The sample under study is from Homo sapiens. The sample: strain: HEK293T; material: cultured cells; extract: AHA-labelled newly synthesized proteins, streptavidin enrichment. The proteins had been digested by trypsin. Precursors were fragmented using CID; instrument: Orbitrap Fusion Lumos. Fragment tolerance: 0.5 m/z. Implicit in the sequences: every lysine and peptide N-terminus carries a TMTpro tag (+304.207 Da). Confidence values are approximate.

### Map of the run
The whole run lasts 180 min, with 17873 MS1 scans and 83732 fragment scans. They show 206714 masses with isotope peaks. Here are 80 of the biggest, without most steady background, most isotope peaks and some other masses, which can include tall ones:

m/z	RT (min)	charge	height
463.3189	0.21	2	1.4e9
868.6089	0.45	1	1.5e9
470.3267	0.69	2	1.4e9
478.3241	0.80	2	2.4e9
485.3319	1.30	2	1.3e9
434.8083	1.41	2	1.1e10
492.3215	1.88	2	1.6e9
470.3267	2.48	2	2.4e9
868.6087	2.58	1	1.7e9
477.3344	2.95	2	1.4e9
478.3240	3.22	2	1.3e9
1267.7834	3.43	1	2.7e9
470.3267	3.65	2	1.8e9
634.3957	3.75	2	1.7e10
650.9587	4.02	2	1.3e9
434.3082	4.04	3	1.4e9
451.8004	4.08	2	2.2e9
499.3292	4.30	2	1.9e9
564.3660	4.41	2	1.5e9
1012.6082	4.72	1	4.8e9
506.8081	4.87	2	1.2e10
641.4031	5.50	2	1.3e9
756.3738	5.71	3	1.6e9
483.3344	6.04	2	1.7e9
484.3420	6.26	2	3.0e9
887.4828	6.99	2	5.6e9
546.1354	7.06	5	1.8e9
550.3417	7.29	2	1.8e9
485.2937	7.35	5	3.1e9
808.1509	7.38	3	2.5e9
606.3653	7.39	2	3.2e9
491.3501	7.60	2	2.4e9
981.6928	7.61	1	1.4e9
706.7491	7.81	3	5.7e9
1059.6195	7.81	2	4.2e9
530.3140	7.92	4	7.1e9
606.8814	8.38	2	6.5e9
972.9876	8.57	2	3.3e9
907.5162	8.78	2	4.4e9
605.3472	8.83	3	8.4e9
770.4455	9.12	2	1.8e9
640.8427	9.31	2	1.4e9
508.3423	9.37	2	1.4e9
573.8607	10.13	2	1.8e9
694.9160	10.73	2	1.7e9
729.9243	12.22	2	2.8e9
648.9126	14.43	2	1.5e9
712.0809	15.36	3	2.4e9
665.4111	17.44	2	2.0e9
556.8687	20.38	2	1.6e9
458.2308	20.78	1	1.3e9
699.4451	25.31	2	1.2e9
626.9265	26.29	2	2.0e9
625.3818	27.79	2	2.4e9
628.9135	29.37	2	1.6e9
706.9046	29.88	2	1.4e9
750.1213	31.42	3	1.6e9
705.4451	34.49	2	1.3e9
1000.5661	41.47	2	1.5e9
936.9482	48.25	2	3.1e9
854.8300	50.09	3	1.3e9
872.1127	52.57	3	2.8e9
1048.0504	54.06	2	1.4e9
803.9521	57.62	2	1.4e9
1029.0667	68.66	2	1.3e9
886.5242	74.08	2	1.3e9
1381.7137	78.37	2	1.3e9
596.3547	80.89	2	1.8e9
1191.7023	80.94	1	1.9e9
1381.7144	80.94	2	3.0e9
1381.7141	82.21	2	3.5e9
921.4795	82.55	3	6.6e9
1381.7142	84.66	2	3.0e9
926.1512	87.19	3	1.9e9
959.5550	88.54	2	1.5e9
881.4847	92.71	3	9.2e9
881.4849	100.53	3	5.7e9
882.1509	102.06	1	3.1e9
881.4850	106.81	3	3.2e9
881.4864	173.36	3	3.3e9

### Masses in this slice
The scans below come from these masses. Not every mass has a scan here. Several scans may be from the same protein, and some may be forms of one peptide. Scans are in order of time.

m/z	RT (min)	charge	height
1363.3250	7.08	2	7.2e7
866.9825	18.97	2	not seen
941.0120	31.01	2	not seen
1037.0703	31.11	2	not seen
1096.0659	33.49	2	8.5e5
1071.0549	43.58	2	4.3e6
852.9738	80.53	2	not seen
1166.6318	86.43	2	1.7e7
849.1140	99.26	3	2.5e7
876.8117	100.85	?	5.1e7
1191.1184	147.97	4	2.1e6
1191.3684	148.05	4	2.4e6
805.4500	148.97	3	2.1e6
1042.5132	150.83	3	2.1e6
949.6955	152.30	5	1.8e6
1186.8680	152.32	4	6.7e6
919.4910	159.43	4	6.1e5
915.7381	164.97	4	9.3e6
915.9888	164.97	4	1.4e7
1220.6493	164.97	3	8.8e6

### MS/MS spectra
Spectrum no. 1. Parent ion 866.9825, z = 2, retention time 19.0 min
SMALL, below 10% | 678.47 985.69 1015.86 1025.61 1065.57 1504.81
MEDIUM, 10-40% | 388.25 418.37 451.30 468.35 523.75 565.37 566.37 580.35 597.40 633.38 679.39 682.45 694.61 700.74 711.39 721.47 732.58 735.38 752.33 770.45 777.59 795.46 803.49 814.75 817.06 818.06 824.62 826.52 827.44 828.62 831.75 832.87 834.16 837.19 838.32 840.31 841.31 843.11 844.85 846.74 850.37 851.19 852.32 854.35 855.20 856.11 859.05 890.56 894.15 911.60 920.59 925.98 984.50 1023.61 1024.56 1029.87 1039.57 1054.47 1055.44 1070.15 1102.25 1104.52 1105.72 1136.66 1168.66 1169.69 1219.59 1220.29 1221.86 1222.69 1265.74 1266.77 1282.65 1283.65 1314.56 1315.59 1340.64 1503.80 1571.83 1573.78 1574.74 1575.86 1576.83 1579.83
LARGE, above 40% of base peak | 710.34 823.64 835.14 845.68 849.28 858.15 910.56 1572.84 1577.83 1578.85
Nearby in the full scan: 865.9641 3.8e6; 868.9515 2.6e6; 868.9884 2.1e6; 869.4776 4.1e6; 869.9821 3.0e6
Matches: {"YELLSEENK": "99%"}
From: Bromodomain adjacent to zinc finger domain protein 1A (BAZ1A, Q9NRL2)
Fragment annotation:
451.30: y1
565.37: y2
694.61: y3
823.64: y4
910.56: y5
1023.61: y6
1136.66: y7
1265.74: y8
633.38: y8^2
468.35: b1
597.40: b2
710.34: b3
1039.57: b6
1168.66: b7
1282.65: b8
682.45: a3
858.15: parent-H2O^2
711.39: b3 isotope
824.62: y4 isotope
911.60: y5 isotope
1169.69: b7 isotope
1266.77: y8 isotope

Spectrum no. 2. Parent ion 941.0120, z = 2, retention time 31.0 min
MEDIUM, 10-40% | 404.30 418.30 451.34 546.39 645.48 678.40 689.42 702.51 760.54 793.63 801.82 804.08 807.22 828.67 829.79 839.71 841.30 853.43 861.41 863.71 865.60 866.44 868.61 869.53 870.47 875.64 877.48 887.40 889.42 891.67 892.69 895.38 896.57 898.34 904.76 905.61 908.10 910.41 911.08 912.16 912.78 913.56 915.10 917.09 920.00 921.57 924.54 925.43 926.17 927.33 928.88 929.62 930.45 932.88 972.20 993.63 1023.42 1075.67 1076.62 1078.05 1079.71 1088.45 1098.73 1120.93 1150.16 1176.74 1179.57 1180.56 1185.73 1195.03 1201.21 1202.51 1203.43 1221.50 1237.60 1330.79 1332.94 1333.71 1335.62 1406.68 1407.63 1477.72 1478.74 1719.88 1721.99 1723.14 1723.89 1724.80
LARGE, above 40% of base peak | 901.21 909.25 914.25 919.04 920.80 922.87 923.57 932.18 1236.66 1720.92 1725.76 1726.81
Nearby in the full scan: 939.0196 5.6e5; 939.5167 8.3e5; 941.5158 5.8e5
Matches: {"VAAVGPYIQSSTMPR": "99%"}
From: Apoptosis-stimulating of p53 protein 2 (TP53BP2, Q13625)
Fragment annotation:
678.40: y6
1179.57: y10
1236.66: y11
1335.62: y12
1406.68: y13
1477.72: y14
404.30: b1
546.39: b3
645.48: b4
702.51: b5
1075.67: b8
1185.73: b9-H2O
932.18: parent-H2O^2
1076.62: b8 isotope
1237.60: y11 isotope

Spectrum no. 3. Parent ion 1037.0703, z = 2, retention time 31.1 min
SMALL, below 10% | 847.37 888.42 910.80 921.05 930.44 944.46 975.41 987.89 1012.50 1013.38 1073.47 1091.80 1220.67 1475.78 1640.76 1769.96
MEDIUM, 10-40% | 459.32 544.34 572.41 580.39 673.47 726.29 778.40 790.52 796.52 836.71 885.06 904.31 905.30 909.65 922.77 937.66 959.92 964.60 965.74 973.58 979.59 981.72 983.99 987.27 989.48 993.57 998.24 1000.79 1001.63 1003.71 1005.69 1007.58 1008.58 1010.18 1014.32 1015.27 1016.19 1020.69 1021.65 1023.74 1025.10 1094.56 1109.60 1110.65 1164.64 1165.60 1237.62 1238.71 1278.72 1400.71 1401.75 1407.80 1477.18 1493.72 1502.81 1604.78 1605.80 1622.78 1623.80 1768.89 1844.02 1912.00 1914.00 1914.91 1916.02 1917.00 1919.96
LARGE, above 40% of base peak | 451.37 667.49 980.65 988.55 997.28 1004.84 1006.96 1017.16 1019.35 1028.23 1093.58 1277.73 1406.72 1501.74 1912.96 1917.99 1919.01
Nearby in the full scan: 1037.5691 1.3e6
Matches: {"PGLTYQEALESEK": "99%"}
From: Bromodomain adjacent to zinc finger domain protein 1A (BAZ1A, Q9NRL2)
Fragment annotation:
451.37: y1
580.39: y2
667.49: y3
796.52: y4
909.65: y5
980.65: y6
1109.60: y7
1237.62: y8
1400.71: y9
1501.74: y10
459.32: b2
572.41: b3
673.47: b4
964.60: b6
1093.58: b7
1164.64: b8
1277.73: b9
1406.72: b10
1493.72: b11
1622.78: b12
778.40: y4-H2O
1220.67: y8-NH3
1475.78: b11-H2O
1604.78: b12-H2O
544.34: a3
1028.23: parent-H2O^2
910.80: y5 isotope
981.72: y6 isotope
1094.56: b7 isotope
1110.65: y7 isotope
1165.60: b8 isotope
1238.71: y8 isotope
1278.72: b9 isotope
1401.75: y9 isotope
1407.80: b10 isotope
1502.81: y10 isotope
1623.80: b12 isotope

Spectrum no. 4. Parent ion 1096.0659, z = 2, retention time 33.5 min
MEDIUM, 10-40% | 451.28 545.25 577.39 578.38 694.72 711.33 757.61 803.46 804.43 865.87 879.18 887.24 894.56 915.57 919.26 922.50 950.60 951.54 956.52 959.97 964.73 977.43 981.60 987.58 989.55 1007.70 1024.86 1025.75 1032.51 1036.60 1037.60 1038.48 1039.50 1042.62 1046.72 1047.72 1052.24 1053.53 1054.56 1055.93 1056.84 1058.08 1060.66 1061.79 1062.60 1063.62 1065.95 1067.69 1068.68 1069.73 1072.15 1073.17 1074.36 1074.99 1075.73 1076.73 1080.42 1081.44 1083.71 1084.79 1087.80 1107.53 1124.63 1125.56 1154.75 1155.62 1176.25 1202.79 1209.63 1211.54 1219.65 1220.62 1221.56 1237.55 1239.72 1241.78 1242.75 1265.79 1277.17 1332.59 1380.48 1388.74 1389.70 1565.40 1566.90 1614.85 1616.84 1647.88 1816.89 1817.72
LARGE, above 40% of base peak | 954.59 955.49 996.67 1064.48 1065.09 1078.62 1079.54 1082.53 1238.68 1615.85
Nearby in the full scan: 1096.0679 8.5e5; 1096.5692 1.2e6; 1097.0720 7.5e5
Matches: {"ASNPEFSSIPAQISPEGR": "80%"}
From: Talin-1 (TLN1, Q9Y490), if the peptide is right
Fragment annotation:
545.25: y5
954.59: y9
1067.69: y10
1154.75: y11
1241.78: y12
1388.74: y13
1614.85: y15
577.39: b3
803.46: b5
950.60: b6
1037.60: b7
1124.63: b8
1237.55: b9
1107.53: b8-NH3
1219.65: b9-H2O
922.50: a6
578.38: b3 isotope
951.54: b6 isotope
1038.48: b7 isotope
1068.68: y10 isotope
1155.62: y11 isotope
1389.70: y13 isotope

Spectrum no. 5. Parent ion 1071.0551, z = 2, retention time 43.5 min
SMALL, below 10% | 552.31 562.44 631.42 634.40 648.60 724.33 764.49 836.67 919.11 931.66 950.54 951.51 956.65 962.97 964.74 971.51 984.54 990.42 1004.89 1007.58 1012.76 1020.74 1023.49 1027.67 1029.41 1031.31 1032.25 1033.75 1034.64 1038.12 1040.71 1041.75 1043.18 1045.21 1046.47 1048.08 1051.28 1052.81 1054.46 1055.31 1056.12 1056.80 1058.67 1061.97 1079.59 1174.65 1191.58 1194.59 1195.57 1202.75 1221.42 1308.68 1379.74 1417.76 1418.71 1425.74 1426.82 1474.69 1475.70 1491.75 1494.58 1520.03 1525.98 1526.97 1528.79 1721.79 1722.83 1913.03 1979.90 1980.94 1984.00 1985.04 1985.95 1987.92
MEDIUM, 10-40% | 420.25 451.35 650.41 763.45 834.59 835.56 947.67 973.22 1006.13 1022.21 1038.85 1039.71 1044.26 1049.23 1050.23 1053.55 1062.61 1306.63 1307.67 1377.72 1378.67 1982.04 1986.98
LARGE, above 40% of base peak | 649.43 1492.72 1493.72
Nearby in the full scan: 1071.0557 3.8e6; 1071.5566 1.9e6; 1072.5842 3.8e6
Matches: {"DLTEALDEDADPTK": "99%"}
From: Bromodomain adjacent to zinc finger domain protein 1A (BAZ1A, Q9NRL2)
Fragment annotation:
451.35: y1
552.31: y2
649.43: y3
764.49: y4
835.56: y5
950.54: y6
1079.59: y7
1194.59: y8
1307.67: y9
420.25: b1
634.40: b3
763.45: b4
834.59: b5
947.67: b6
1191.58: b8
1306.63: b9
1377.72: b10
1492.72: b11
631.42: y3-H2O
1474.69: b11-H2O
650.41: y3 isotope
836.67: y5 isotope
951.51: y6 isotope
1195.57: y8 isotope
1308.68: y9 isotope
1475.70: b11-H2O isotope
1493.72: b11 isotope

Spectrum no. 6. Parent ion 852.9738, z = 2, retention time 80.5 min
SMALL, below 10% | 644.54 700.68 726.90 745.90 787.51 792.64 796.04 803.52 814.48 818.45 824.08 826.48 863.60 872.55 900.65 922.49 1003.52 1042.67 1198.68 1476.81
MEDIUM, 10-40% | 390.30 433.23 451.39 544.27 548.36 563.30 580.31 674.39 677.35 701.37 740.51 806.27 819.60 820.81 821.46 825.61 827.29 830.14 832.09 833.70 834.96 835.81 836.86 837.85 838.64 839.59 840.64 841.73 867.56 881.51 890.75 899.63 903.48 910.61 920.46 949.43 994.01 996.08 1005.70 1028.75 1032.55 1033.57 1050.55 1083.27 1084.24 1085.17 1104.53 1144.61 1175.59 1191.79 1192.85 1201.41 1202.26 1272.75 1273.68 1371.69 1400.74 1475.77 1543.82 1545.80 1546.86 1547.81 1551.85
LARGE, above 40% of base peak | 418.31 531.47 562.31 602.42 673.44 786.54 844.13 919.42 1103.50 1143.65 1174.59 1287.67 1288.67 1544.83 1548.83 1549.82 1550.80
Matches: {"LLAALLEDEGGSGR": "99%"}
From: Talin-1 (TLN1, Q9Y490)
Fragment annotation:
433.23: y5
562.31: y6
677.35: y7
806.27: y8
919.42: y9
1032.55: y10
1103.50: y11
1174.59: y12
1287.67: y13
644.54: y13^2
418.31: b1
531.47: b2
602.42: b3
673.44: b4
786.54: b5
899.63: b6
1028.75: b7
1143.65: b8
1272.75: b9
544.27: y6-H2O
390.30: a1
844.13: parent-H2O^2
563.30: y6 isotope
674.39: b4 isotope
787.51: b5 isotope
900.65: b6 isotope
920.46: y9 isotope
1033.57: y10 isotope
1104.53: y11 isotope
1144.61: b8 isotope
1175.59: y12 isotope
1273.68: b9 isotope
1288.67: y13 isotope

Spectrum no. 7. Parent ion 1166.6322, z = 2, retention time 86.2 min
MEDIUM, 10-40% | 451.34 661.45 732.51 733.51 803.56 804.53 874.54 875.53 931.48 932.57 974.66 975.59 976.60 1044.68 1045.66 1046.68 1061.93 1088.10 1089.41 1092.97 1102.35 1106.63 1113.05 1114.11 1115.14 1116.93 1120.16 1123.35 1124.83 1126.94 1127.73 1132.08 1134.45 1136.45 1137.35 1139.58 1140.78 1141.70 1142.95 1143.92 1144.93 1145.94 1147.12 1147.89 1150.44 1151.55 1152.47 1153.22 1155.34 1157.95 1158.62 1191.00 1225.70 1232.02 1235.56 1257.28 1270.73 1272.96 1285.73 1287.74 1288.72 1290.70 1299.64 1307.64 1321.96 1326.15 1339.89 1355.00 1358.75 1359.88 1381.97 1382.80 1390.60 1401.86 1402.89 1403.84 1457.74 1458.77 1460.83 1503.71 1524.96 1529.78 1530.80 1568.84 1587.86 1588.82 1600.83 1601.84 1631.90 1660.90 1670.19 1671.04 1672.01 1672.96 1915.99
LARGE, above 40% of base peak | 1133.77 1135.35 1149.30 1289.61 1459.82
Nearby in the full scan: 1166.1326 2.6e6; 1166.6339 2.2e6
Matches: {"LNEAAAGLNQ(deam)AATELVQASR": "70%"}
From: Talin-1 (TLN1, Q9Y490), if the peptide is right
Fragment annotation:
974.66: y9
1045.66: y10
1288.72: y12
1401.86: y13
1458.77: y14
1529.78: y15
1600.83: y16
1672.01: y17
661.45: b3
732.51: b4
803.56: b5
874.54: b6
931.48: b7
1044.68: b8
1158.62: b9
1287.74: b10
1358.75: b11
1530.80: b13
1140.78: b9-H2O
1631.90: a14
1270.73: b10-NH3 or y12-H2O
1157.95: parent-H2O^2
804.53: b5 isotope
975.59: y9 isotope
1046.68: y10 isotope
1402.89: y13 isotope

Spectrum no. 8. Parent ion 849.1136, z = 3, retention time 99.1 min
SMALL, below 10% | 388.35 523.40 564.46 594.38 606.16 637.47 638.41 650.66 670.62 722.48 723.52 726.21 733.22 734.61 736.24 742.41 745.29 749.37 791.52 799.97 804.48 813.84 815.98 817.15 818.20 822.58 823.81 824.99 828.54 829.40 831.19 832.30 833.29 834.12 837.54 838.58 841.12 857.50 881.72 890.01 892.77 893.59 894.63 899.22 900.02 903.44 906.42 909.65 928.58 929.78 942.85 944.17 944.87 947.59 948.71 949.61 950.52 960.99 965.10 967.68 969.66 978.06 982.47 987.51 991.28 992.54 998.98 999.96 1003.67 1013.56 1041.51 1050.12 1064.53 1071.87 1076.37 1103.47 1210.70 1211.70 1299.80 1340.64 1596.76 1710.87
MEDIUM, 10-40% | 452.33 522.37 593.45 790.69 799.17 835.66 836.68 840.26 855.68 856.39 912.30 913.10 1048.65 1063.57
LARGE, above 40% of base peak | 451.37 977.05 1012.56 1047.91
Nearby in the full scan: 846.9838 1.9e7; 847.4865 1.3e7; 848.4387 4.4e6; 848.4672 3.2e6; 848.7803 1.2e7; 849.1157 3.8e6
Matches: {"EADESLN(deam)FEEQILEAAK": "80%", "EADESLNFEEQ(deam)ILEAAK": "10%"}
Same sequence; the site is what is uncertain.
From: Talin-1 (TLN1, Q9Y490)
Fragment annotation (top candidate):
451.37: y1
522.37: y2
593.45: y3
722.48: y4
835.66: y5
948.71: y6
799.17: y11^2
855.68: y12^2
899.22: y13^2
749.37: b4
949.61: b6
1340.64: b9
1710.87: b12
856.39: b12^2
912.30: b13^2
977.05: b14^2
1012.56: b15^2
1047.91: b16^2
790.69: b11-H2O^2 or y11-NH3^2
452.33: y1 isotope
523.40: y2 isotope
723.52: y4 isotope
950.52: b6 isotope

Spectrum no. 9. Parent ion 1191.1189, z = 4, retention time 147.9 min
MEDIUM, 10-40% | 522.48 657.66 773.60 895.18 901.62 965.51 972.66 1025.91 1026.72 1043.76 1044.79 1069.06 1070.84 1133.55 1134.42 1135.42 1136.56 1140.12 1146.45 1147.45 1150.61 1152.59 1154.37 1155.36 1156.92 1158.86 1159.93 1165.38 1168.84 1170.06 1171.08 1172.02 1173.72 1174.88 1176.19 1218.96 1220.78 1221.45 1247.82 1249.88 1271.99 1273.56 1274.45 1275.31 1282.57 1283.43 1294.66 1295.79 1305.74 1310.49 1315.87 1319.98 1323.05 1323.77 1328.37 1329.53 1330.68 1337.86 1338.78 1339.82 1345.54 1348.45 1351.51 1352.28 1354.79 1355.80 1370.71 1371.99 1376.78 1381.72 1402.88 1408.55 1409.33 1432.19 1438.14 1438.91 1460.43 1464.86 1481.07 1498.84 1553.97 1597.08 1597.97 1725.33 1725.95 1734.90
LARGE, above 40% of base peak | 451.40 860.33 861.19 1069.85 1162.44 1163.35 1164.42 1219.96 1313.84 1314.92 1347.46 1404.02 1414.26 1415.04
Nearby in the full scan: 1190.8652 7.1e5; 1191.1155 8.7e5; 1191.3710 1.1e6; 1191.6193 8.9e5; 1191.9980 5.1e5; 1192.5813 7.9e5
Matches: {"QNLLQAAGNVGQASGELLQQIGESDTDPHFQDALM(ox)QLAK isolated at M+1": "60%", "QNLLQAAGNVGQASGELLQ(deam)QIGESDTDPHFQDALM(ox)QLAK": "5%", "QNLLQAAGNVGQASGELLQQIGESDTDPHFQ(deam)DALM(ox)QLAK": "5%"}
From: Talin-1 (TLN1, Q9Y490), if the peptide is right
Fragment annotation (top candidate):
451.40: y1
522.48: y2
1337.86: y9
860.33: y12^2
1218.96: y19^2
1282.57: y20^2
773.60: b4
901.62: b5
972.66: b6
1043.76: b7
1313.84: b10
1370.71: b11
1498.84: b12
1219.96: b21^2
1154.37: b20-H2O^2
1044.79: b7 isotope
1314.92: b10 isotope

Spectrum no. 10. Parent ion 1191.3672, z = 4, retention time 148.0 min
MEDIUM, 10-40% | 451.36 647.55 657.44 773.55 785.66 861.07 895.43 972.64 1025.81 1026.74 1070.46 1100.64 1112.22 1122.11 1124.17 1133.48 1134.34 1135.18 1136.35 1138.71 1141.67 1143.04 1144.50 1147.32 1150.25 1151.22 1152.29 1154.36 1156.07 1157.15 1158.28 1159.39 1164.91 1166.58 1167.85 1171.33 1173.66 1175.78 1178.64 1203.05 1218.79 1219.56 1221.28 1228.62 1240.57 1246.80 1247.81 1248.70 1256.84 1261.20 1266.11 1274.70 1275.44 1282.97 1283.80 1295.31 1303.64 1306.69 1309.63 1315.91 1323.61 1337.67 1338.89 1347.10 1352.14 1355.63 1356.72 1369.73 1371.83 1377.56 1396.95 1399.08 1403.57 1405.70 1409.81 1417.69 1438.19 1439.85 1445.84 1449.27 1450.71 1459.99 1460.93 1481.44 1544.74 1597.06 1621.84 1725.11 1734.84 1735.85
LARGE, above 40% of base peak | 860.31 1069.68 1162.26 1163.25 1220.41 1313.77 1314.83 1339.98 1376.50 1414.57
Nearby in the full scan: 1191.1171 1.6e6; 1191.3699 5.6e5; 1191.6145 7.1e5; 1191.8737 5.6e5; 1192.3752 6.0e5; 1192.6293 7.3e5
Matches: {"QNLLQAAGNVGQASGELLQQIGESDTDPHFQDALM(ox)QLAK isolated at M+2": "35%", "QNLLQAAGNVGQASGELLQQ(deam)IGESDTDPHFQDALM(ox)QLAK isolated at M+1": "15%", "QNLLQAAGNVGQASGELLQ(deam)QIGESDTDPHFQDALM(ox)QLAK isolated at M+1": "10%", "QNLLQAAGN(deam)VGQASGELLQQIGESDTDPHFQDALM(ox)QLAK isolated at M+1": "5%"}
Deamidation and a 13C precursor both add about 1 Da.
From: Talin-1 (TLN1, Q9Y490), if the peptide is right
Fragment annotation (top candidate):
451.36: y1
1337.67: y9
1621.84: y11
860.31: y12^2
1162.26: y18^2
1218.79: y19^2
1282.97: y20^2
1347.10: y21^2
1403.57: y22^2
1459.99: y23^2
773.55: b4
972.64: b6
1100.64: b8
1313.77: b10
1163.25: b20^2

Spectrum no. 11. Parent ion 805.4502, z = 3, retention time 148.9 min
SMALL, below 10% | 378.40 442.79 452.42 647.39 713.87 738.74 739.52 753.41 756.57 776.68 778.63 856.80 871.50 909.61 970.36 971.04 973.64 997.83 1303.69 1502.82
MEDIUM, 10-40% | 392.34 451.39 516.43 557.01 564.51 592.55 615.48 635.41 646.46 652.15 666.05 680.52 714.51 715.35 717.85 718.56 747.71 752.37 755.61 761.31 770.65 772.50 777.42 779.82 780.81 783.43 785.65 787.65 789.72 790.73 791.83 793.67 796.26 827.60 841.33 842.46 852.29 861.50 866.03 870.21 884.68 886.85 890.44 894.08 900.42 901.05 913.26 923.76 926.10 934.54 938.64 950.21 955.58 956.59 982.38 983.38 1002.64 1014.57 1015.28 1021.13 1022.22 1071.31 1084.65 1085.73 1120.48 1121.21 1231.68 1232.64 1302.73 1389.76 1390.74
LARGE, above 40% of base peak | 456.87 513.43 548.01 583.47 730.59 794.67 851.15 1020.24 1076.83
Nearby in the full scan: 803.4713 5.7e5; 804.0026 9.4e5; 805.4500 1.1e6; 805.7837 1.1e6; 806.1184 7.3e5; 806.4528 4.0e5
Matches: {"QGGVHELSAFEQLVVELVR": "99%"}
From: Bromodomain adjacent to zinc finger domain protein 1A (BAZ1A, Q9NRL2)
Fragment annotation:
516.43: y4
615.48: y5
714.51: y6
827.60: y7
955.58: y8
1084.65: y9
1231.68: y10
1302.73: y11
652.15: y11^2
1389.76: y12
1502.82: y13
934.54: y16^2
646.46: b4
783.43: b5
392.34: b5^2
456.87: b6^2
513.43: b7^2
557.01: b8^2
592.55: b9^2
666.05: b10^2
730.59: b11^2
794.67: b12^2
851.15: b13^2
900.42: b14^2
950.21: b15^2
1014.57: b16^2
1071.31: b17^2
583.47: b9-H2O^2
647.39: b4 isotope
715.35: y6 isotope
956.59: y8 isotope
1085.73: y9 isotope
1232.64: y10 isotope
1303.69: y11 isotope
1390.74: y12 isotope

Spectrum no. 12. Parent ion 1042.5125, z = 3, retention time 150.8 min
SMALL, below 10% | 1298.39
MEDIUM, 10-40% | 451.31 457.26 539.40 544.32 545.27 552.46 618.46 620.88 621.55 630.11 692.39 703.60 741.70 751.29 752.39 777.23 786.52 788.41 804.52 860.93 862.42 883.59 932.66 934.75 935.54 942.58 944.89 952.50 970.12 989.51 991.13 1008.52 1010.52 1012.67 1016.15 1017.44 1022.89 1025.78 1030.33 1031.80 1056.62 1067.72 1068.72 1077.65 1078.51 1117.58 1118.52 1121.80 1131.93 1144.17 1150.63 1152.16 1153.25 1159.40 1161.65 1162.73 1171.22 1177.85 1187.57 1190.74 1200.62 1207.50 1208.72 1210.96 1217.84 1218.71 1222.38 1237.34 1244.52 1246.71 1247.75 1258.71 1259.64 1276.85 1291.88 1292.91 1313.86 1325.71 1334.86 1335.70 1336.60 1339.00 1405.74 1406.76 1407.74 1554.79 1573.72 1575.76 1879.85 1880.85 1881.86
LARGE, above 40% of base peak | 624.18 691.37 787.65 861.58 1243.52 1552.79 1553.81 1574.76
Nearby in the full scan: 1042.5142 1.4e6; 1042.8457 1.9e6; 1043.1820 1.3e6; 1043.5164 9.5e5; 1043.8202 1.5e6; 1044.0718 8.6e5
Matches: {"IAEQDFSYFFPDDPPTFIFSPANR": "99%"}
From: Bromodomain adjacent to zinc finger domain protein 1A (BAZ1A, Q9NRL2)
Fragment annotation:
457.26: y4
544.32: y5
691.37: y6
804.52: y7
1246.71: y11
624.18: y11^2
1573.72: y14
787.65: y14^2
860.93: y15^2
934.75: y16^2
1016.15: y17^2
1190.74: y20^2
618.46: b3
1008.52: b6
1258.71: b8
1405.74: b9
703.60: b9^2
1552.79: b10
1879.85: b13
1161.65: b17^2
1291.88: b19^2
545.27: y5 isotope
692.39: y6 isotope
1259.64: b8 isotope
1406.76: b9 isotope
1553.81: b10 isotope
1574.76: y14 isotope
1880.85: b13 isotope

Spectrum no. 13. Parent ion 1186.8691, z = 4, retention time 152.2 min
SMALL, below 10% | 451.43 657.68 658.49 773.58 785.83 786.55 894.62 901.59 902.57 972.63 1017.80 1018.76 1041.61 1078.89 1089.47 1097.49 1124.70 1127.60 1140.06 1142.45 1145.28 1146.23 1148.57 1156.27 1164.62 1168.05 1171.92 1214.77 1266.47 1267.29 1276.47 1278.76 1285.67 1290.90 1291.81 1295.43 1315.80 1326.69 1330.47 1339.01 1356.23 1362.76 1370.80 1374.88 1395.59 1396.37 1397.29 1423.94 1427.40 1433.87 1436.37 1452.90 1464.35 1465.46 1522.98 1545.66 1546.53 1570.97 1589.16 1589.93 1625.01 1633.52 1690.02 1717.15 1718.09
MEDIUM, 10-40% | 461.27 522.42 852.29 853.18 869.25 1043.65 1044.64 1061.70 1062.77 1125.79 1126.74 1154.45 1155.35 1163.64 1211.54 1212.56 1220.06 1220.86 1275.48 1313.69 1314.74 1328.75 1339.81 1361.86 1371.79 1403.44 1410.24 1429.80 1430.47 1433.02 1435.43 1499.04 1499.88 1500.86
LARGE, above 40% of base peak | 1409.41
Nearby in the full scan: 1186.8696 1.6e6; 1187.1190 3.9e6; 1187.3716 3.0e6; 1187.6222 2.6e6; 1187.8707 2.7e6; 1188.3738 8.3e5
Matches: {"QNLLQAAGNVGQASGELLQQIGESDTDPHFQDALMQLAK": "99%"}
From: Talin-1 (TLN1, Q9Y490)
Fragment annotation:
451.43: y1
522.42: y2
894.62: y5
1078.89: y7
852.29: y12^2
1017.80: y15^2
1339.01: y21^2
1395.59: y22^2
773.58: b4
901.59: b5
972.63: b6
1043.65: b7
1214.77: b9
1313.69: b10
1370.80: b11
1499.04: b12
1220.06: b21^2
1356.23: b24^2
1464.35: b26^2
1125.79: y17^2 or y28^3
1154.45: b20-H2O^2 or y18^2
902.57: b5 isotope
1314.74: b10 isotope

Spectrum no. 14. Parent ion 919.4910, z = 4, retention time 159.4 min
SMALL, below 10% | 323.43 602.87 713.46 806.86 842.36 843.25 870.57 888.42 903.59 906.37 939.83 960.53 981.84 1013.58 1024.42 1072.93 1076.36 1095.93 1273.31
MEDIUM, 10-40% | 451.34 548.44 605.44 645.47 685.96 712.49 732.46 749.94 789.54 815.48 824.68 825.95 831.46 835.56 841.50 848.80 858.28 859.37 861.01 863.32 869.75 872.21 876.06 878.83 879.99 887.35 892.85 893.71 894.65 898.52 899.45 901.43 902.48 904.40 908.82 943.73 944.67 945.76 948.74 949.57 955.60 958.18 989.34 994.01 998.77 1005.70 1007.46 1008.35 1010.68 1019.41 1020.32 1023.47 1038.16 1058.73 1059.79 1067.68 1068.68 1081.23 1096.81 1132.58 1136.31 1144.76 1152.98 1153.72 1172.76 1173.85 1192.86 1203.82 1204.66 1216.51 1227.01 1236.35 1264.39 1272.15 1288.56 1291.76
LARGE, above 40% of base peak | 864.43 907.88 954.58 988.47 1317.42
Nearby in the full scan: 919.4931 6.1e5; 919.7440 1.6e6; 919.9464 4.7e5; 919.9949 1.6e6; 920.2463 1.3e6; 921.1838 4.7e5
Matches: {"EGISQEALHTQMLTAVQEISHLIEPLANAAR": "99%"}
From: Talin-1 (TLN1, Q9Y490)
Fragment annotation:
712.49: y7
841.50: y8
954.58: y9
1067.68: y10
1291.76: y12
831.46: y15^2
1203.82: y22^2
1272.15: y23^2
1132.58: b8
685.96: b10^2
749.94: b11^2
815.48: b12^2
1136.31: b18^2
1192.86: b19^2
1236.35: b20^2
907.88: b22^3
988.47: b24^3
1058.73: b26^3
872.21: b13^2 or y16-H2O^2
958.18: b15^2 or y18-H2O^2
713.46: y7 isotope
842.36: y8 isotope
955.60: y9 isotope
1068.68: y10 isotope

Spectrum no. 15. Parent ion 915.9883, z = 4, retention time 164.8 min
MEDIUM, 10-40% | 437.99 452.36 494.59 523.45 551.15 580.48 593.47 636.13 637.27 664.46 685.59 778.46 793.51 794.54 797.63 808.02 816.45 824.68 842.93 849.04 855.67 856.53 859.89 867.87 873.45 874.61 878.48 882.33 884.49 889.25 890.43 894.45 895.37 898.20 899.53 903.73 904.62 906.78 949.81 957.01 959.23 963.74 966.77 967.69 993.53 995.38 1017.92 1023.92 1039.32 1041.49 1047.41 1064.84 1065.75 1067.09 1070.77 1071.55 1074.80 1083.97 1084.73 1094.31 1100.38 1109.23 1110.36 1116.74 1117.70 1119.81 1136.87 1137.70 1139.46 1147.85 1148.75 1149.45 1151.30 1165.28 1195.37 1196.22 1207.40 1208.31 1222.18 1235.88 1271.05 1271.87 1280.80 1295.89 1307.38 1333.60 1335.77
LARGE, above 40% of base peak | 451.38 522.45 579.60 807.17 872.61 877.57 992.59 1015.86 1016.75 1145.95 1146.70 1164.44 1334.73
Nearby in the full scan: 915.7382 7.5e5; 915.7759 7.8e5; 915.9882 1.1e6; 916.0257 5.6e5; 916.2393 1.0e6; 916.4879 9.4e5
Matches: {"GTEWVDPEDPTVIAENELLGAAAAIEAAAK isolated at M+1": "70%", "GTEWVDPEDPTVIAEN(deam)ELLGAAAAIEAAAK": "10%"}
Deamidation and a 13C precursor both add about 1 Da.
From: Talin-1 (TLN1, Q9Y490)
Fragment annotation (top candidate):
451.38: y1
522.45: y2
593.47: y3
664.46: y4
793.51: y5
906.78: y6
1119.81: y9
959.23: y17^2
1015.86: y18^2
1164.44: y21^2
1334.73: y24^2
778.46: b4
877.57: b5
992.59: b6
1333.60: b9
1094.31: b17^2
1207.40: b19^2
1235.88: b20^2
452.36: y1 isotope
523.45: y2 isotope
794.54: y5 isotope
878.48: b5 isotope
993.53: b6 isotope

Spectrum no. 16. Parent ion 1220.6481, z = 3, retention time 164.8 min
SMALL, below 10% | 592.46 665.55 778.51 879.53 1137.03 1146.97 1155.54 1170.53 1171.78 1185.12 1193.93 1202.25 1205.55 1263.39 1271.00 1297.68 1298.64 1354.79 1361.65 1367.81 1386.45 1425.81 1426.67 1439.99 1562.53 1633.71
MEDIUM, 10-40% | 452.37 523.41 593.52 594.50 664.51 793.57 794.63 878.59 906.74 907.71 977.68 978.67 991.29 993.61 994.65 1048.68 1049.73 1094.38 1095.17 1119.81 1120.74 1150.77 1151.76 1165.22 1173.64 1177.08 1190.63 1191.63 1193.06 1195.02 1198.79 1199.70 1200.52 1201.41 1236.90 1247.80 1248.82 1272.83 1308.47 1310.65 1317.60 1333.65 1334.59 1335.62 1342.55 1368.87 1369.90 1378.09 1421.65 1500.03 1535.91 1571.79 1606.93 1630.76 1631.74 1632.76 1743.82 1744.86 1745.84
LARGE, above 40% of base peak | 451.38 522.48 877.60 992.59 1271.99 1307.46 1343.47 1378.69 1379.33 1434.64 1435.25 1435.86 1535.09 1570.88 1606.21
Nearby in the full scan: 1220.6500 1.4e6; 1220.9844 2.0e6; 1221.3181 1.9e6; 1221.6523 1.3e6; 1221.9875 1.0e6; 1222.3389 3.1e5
Matches: {"GTEWVDPEDPTVIAENELLGAAAAIEAAAK": "99%"}
From: Talin-1 (TLN1, Q9Y490)
Fragment annotation:
451.38: y1
522.48: y2
593.52: y3
664.51: y4
793.57: y5
906.74: y6
977.68: y7
1048.68: y8
1119.81: y9
1247.80: y11
1334.59: y24^2
1535.09: y27^2
592.46: b3
778.51: b4
877.60: b5
992.59: b6
1333.65: b9
1094.38: b17^2
1150.77: b18^2
1342.55: b23^2
1378.09: b24^2
1434.64: b25^2
1368.87: b24-H2O^2
452.37: y1 isotope
523.41: y2 isotope
594.50: y3 isotope
665.55: y4 isotope
794.63: y5 isotope
878.59: b5 isotope
907.71: y6 isotope
978.67: y7 isotope
993.61: b6 isotope
1049.73: y8 isotope

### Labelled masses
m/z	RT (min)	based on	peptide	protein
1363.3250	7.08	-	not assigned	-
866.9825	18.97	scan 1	YELLSEENK	BAZ1A
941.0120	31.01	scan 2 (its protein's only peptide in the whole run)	VAAVGPYIQSSTMPR	TP53BP2 (rests on one peptide)
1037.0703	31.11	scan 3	PGLTYQEALESEK	BAZ1A
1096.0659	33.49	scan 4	ASNPEFSSIPAQISPEGR (uncertain)	TLN1, if the peptide is right
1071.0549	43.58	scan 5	DLTEALDEDADPTK	BAZ1A
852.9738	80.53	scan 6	LLAALLEDEGGSGR	TLN1
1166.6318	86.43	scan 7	LNEAAAGLNQ(deam)AATELVQASR (uncertain)	TLN1, if the peptide is right
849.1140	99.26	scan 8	EADESLN(deam)FEEQILEAAK (site uncertain)	TLN1
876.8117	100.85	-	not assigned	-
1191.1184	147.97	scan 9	QNLLQAAGNVGQASGELLQQIGESDTDPHFQDALM(ox)QLAK isolated at M+1 (uncertain)	TLN1, if the peptide is right
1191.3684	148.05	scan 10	QNLLQAAGNVGQASGELLQQIGESDTDPHFQDALM(ox)QLAK isolated at M+2 (only a guess)	TLN1, if the peptide is right
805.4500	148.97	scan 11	QGGVHELSAFEQLVVELVR	BAZ1A
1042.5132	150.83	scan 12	IAEQDFSYFFPDDPPTFIFSPANR	BAZ1A
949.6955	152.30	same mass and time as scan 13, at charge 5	QNLLQAAGNVGQASGELLQQIGESDTDPHFQDALMQLAK	TLN1
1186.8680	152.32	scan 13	QNLLQAAGNVGQASGELLQQIGESDTDPHFQDALMQLAK	TLN1
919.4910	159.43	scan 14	EGISQEALHTQMLTAVQEISHLIEPLANAAR	TLN1
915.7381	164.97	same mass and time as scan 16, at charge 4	GTEWVDPEDPTVIAENELLGAAAAIEAAAK	TLN1
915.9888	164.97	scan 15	GTEWVDPEDPTVIAENELLGAAAAIEAAAK isolated at M+1 (uncertain)	TLN1
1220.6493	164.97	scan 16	GTEWVDPEDPTVIAENELLGAAAAIEAAAK	TLN1

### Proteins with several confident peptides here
- Scans 1, 3, 5, 11 and 12: 5 peptides of Bromodomain adjacent to zinc finger domain protein 1A (BAZ1A, Q9NRL2). These scans cover residues 60-72, 251-274, 504-517, 1015-1023 and 1429-1447 of its 1556 residues.
- Scans 6, 8, 13, 14, 15 and 16: 5 peptides of Talin-1 (TLN1, Q9Y490). These scans cover residues 593-606, 635-673, 1691-1721, 2292-2321 and 2334-2350 of its 2541 residues. Scans 4, 7, 9 and 10 may belong here too.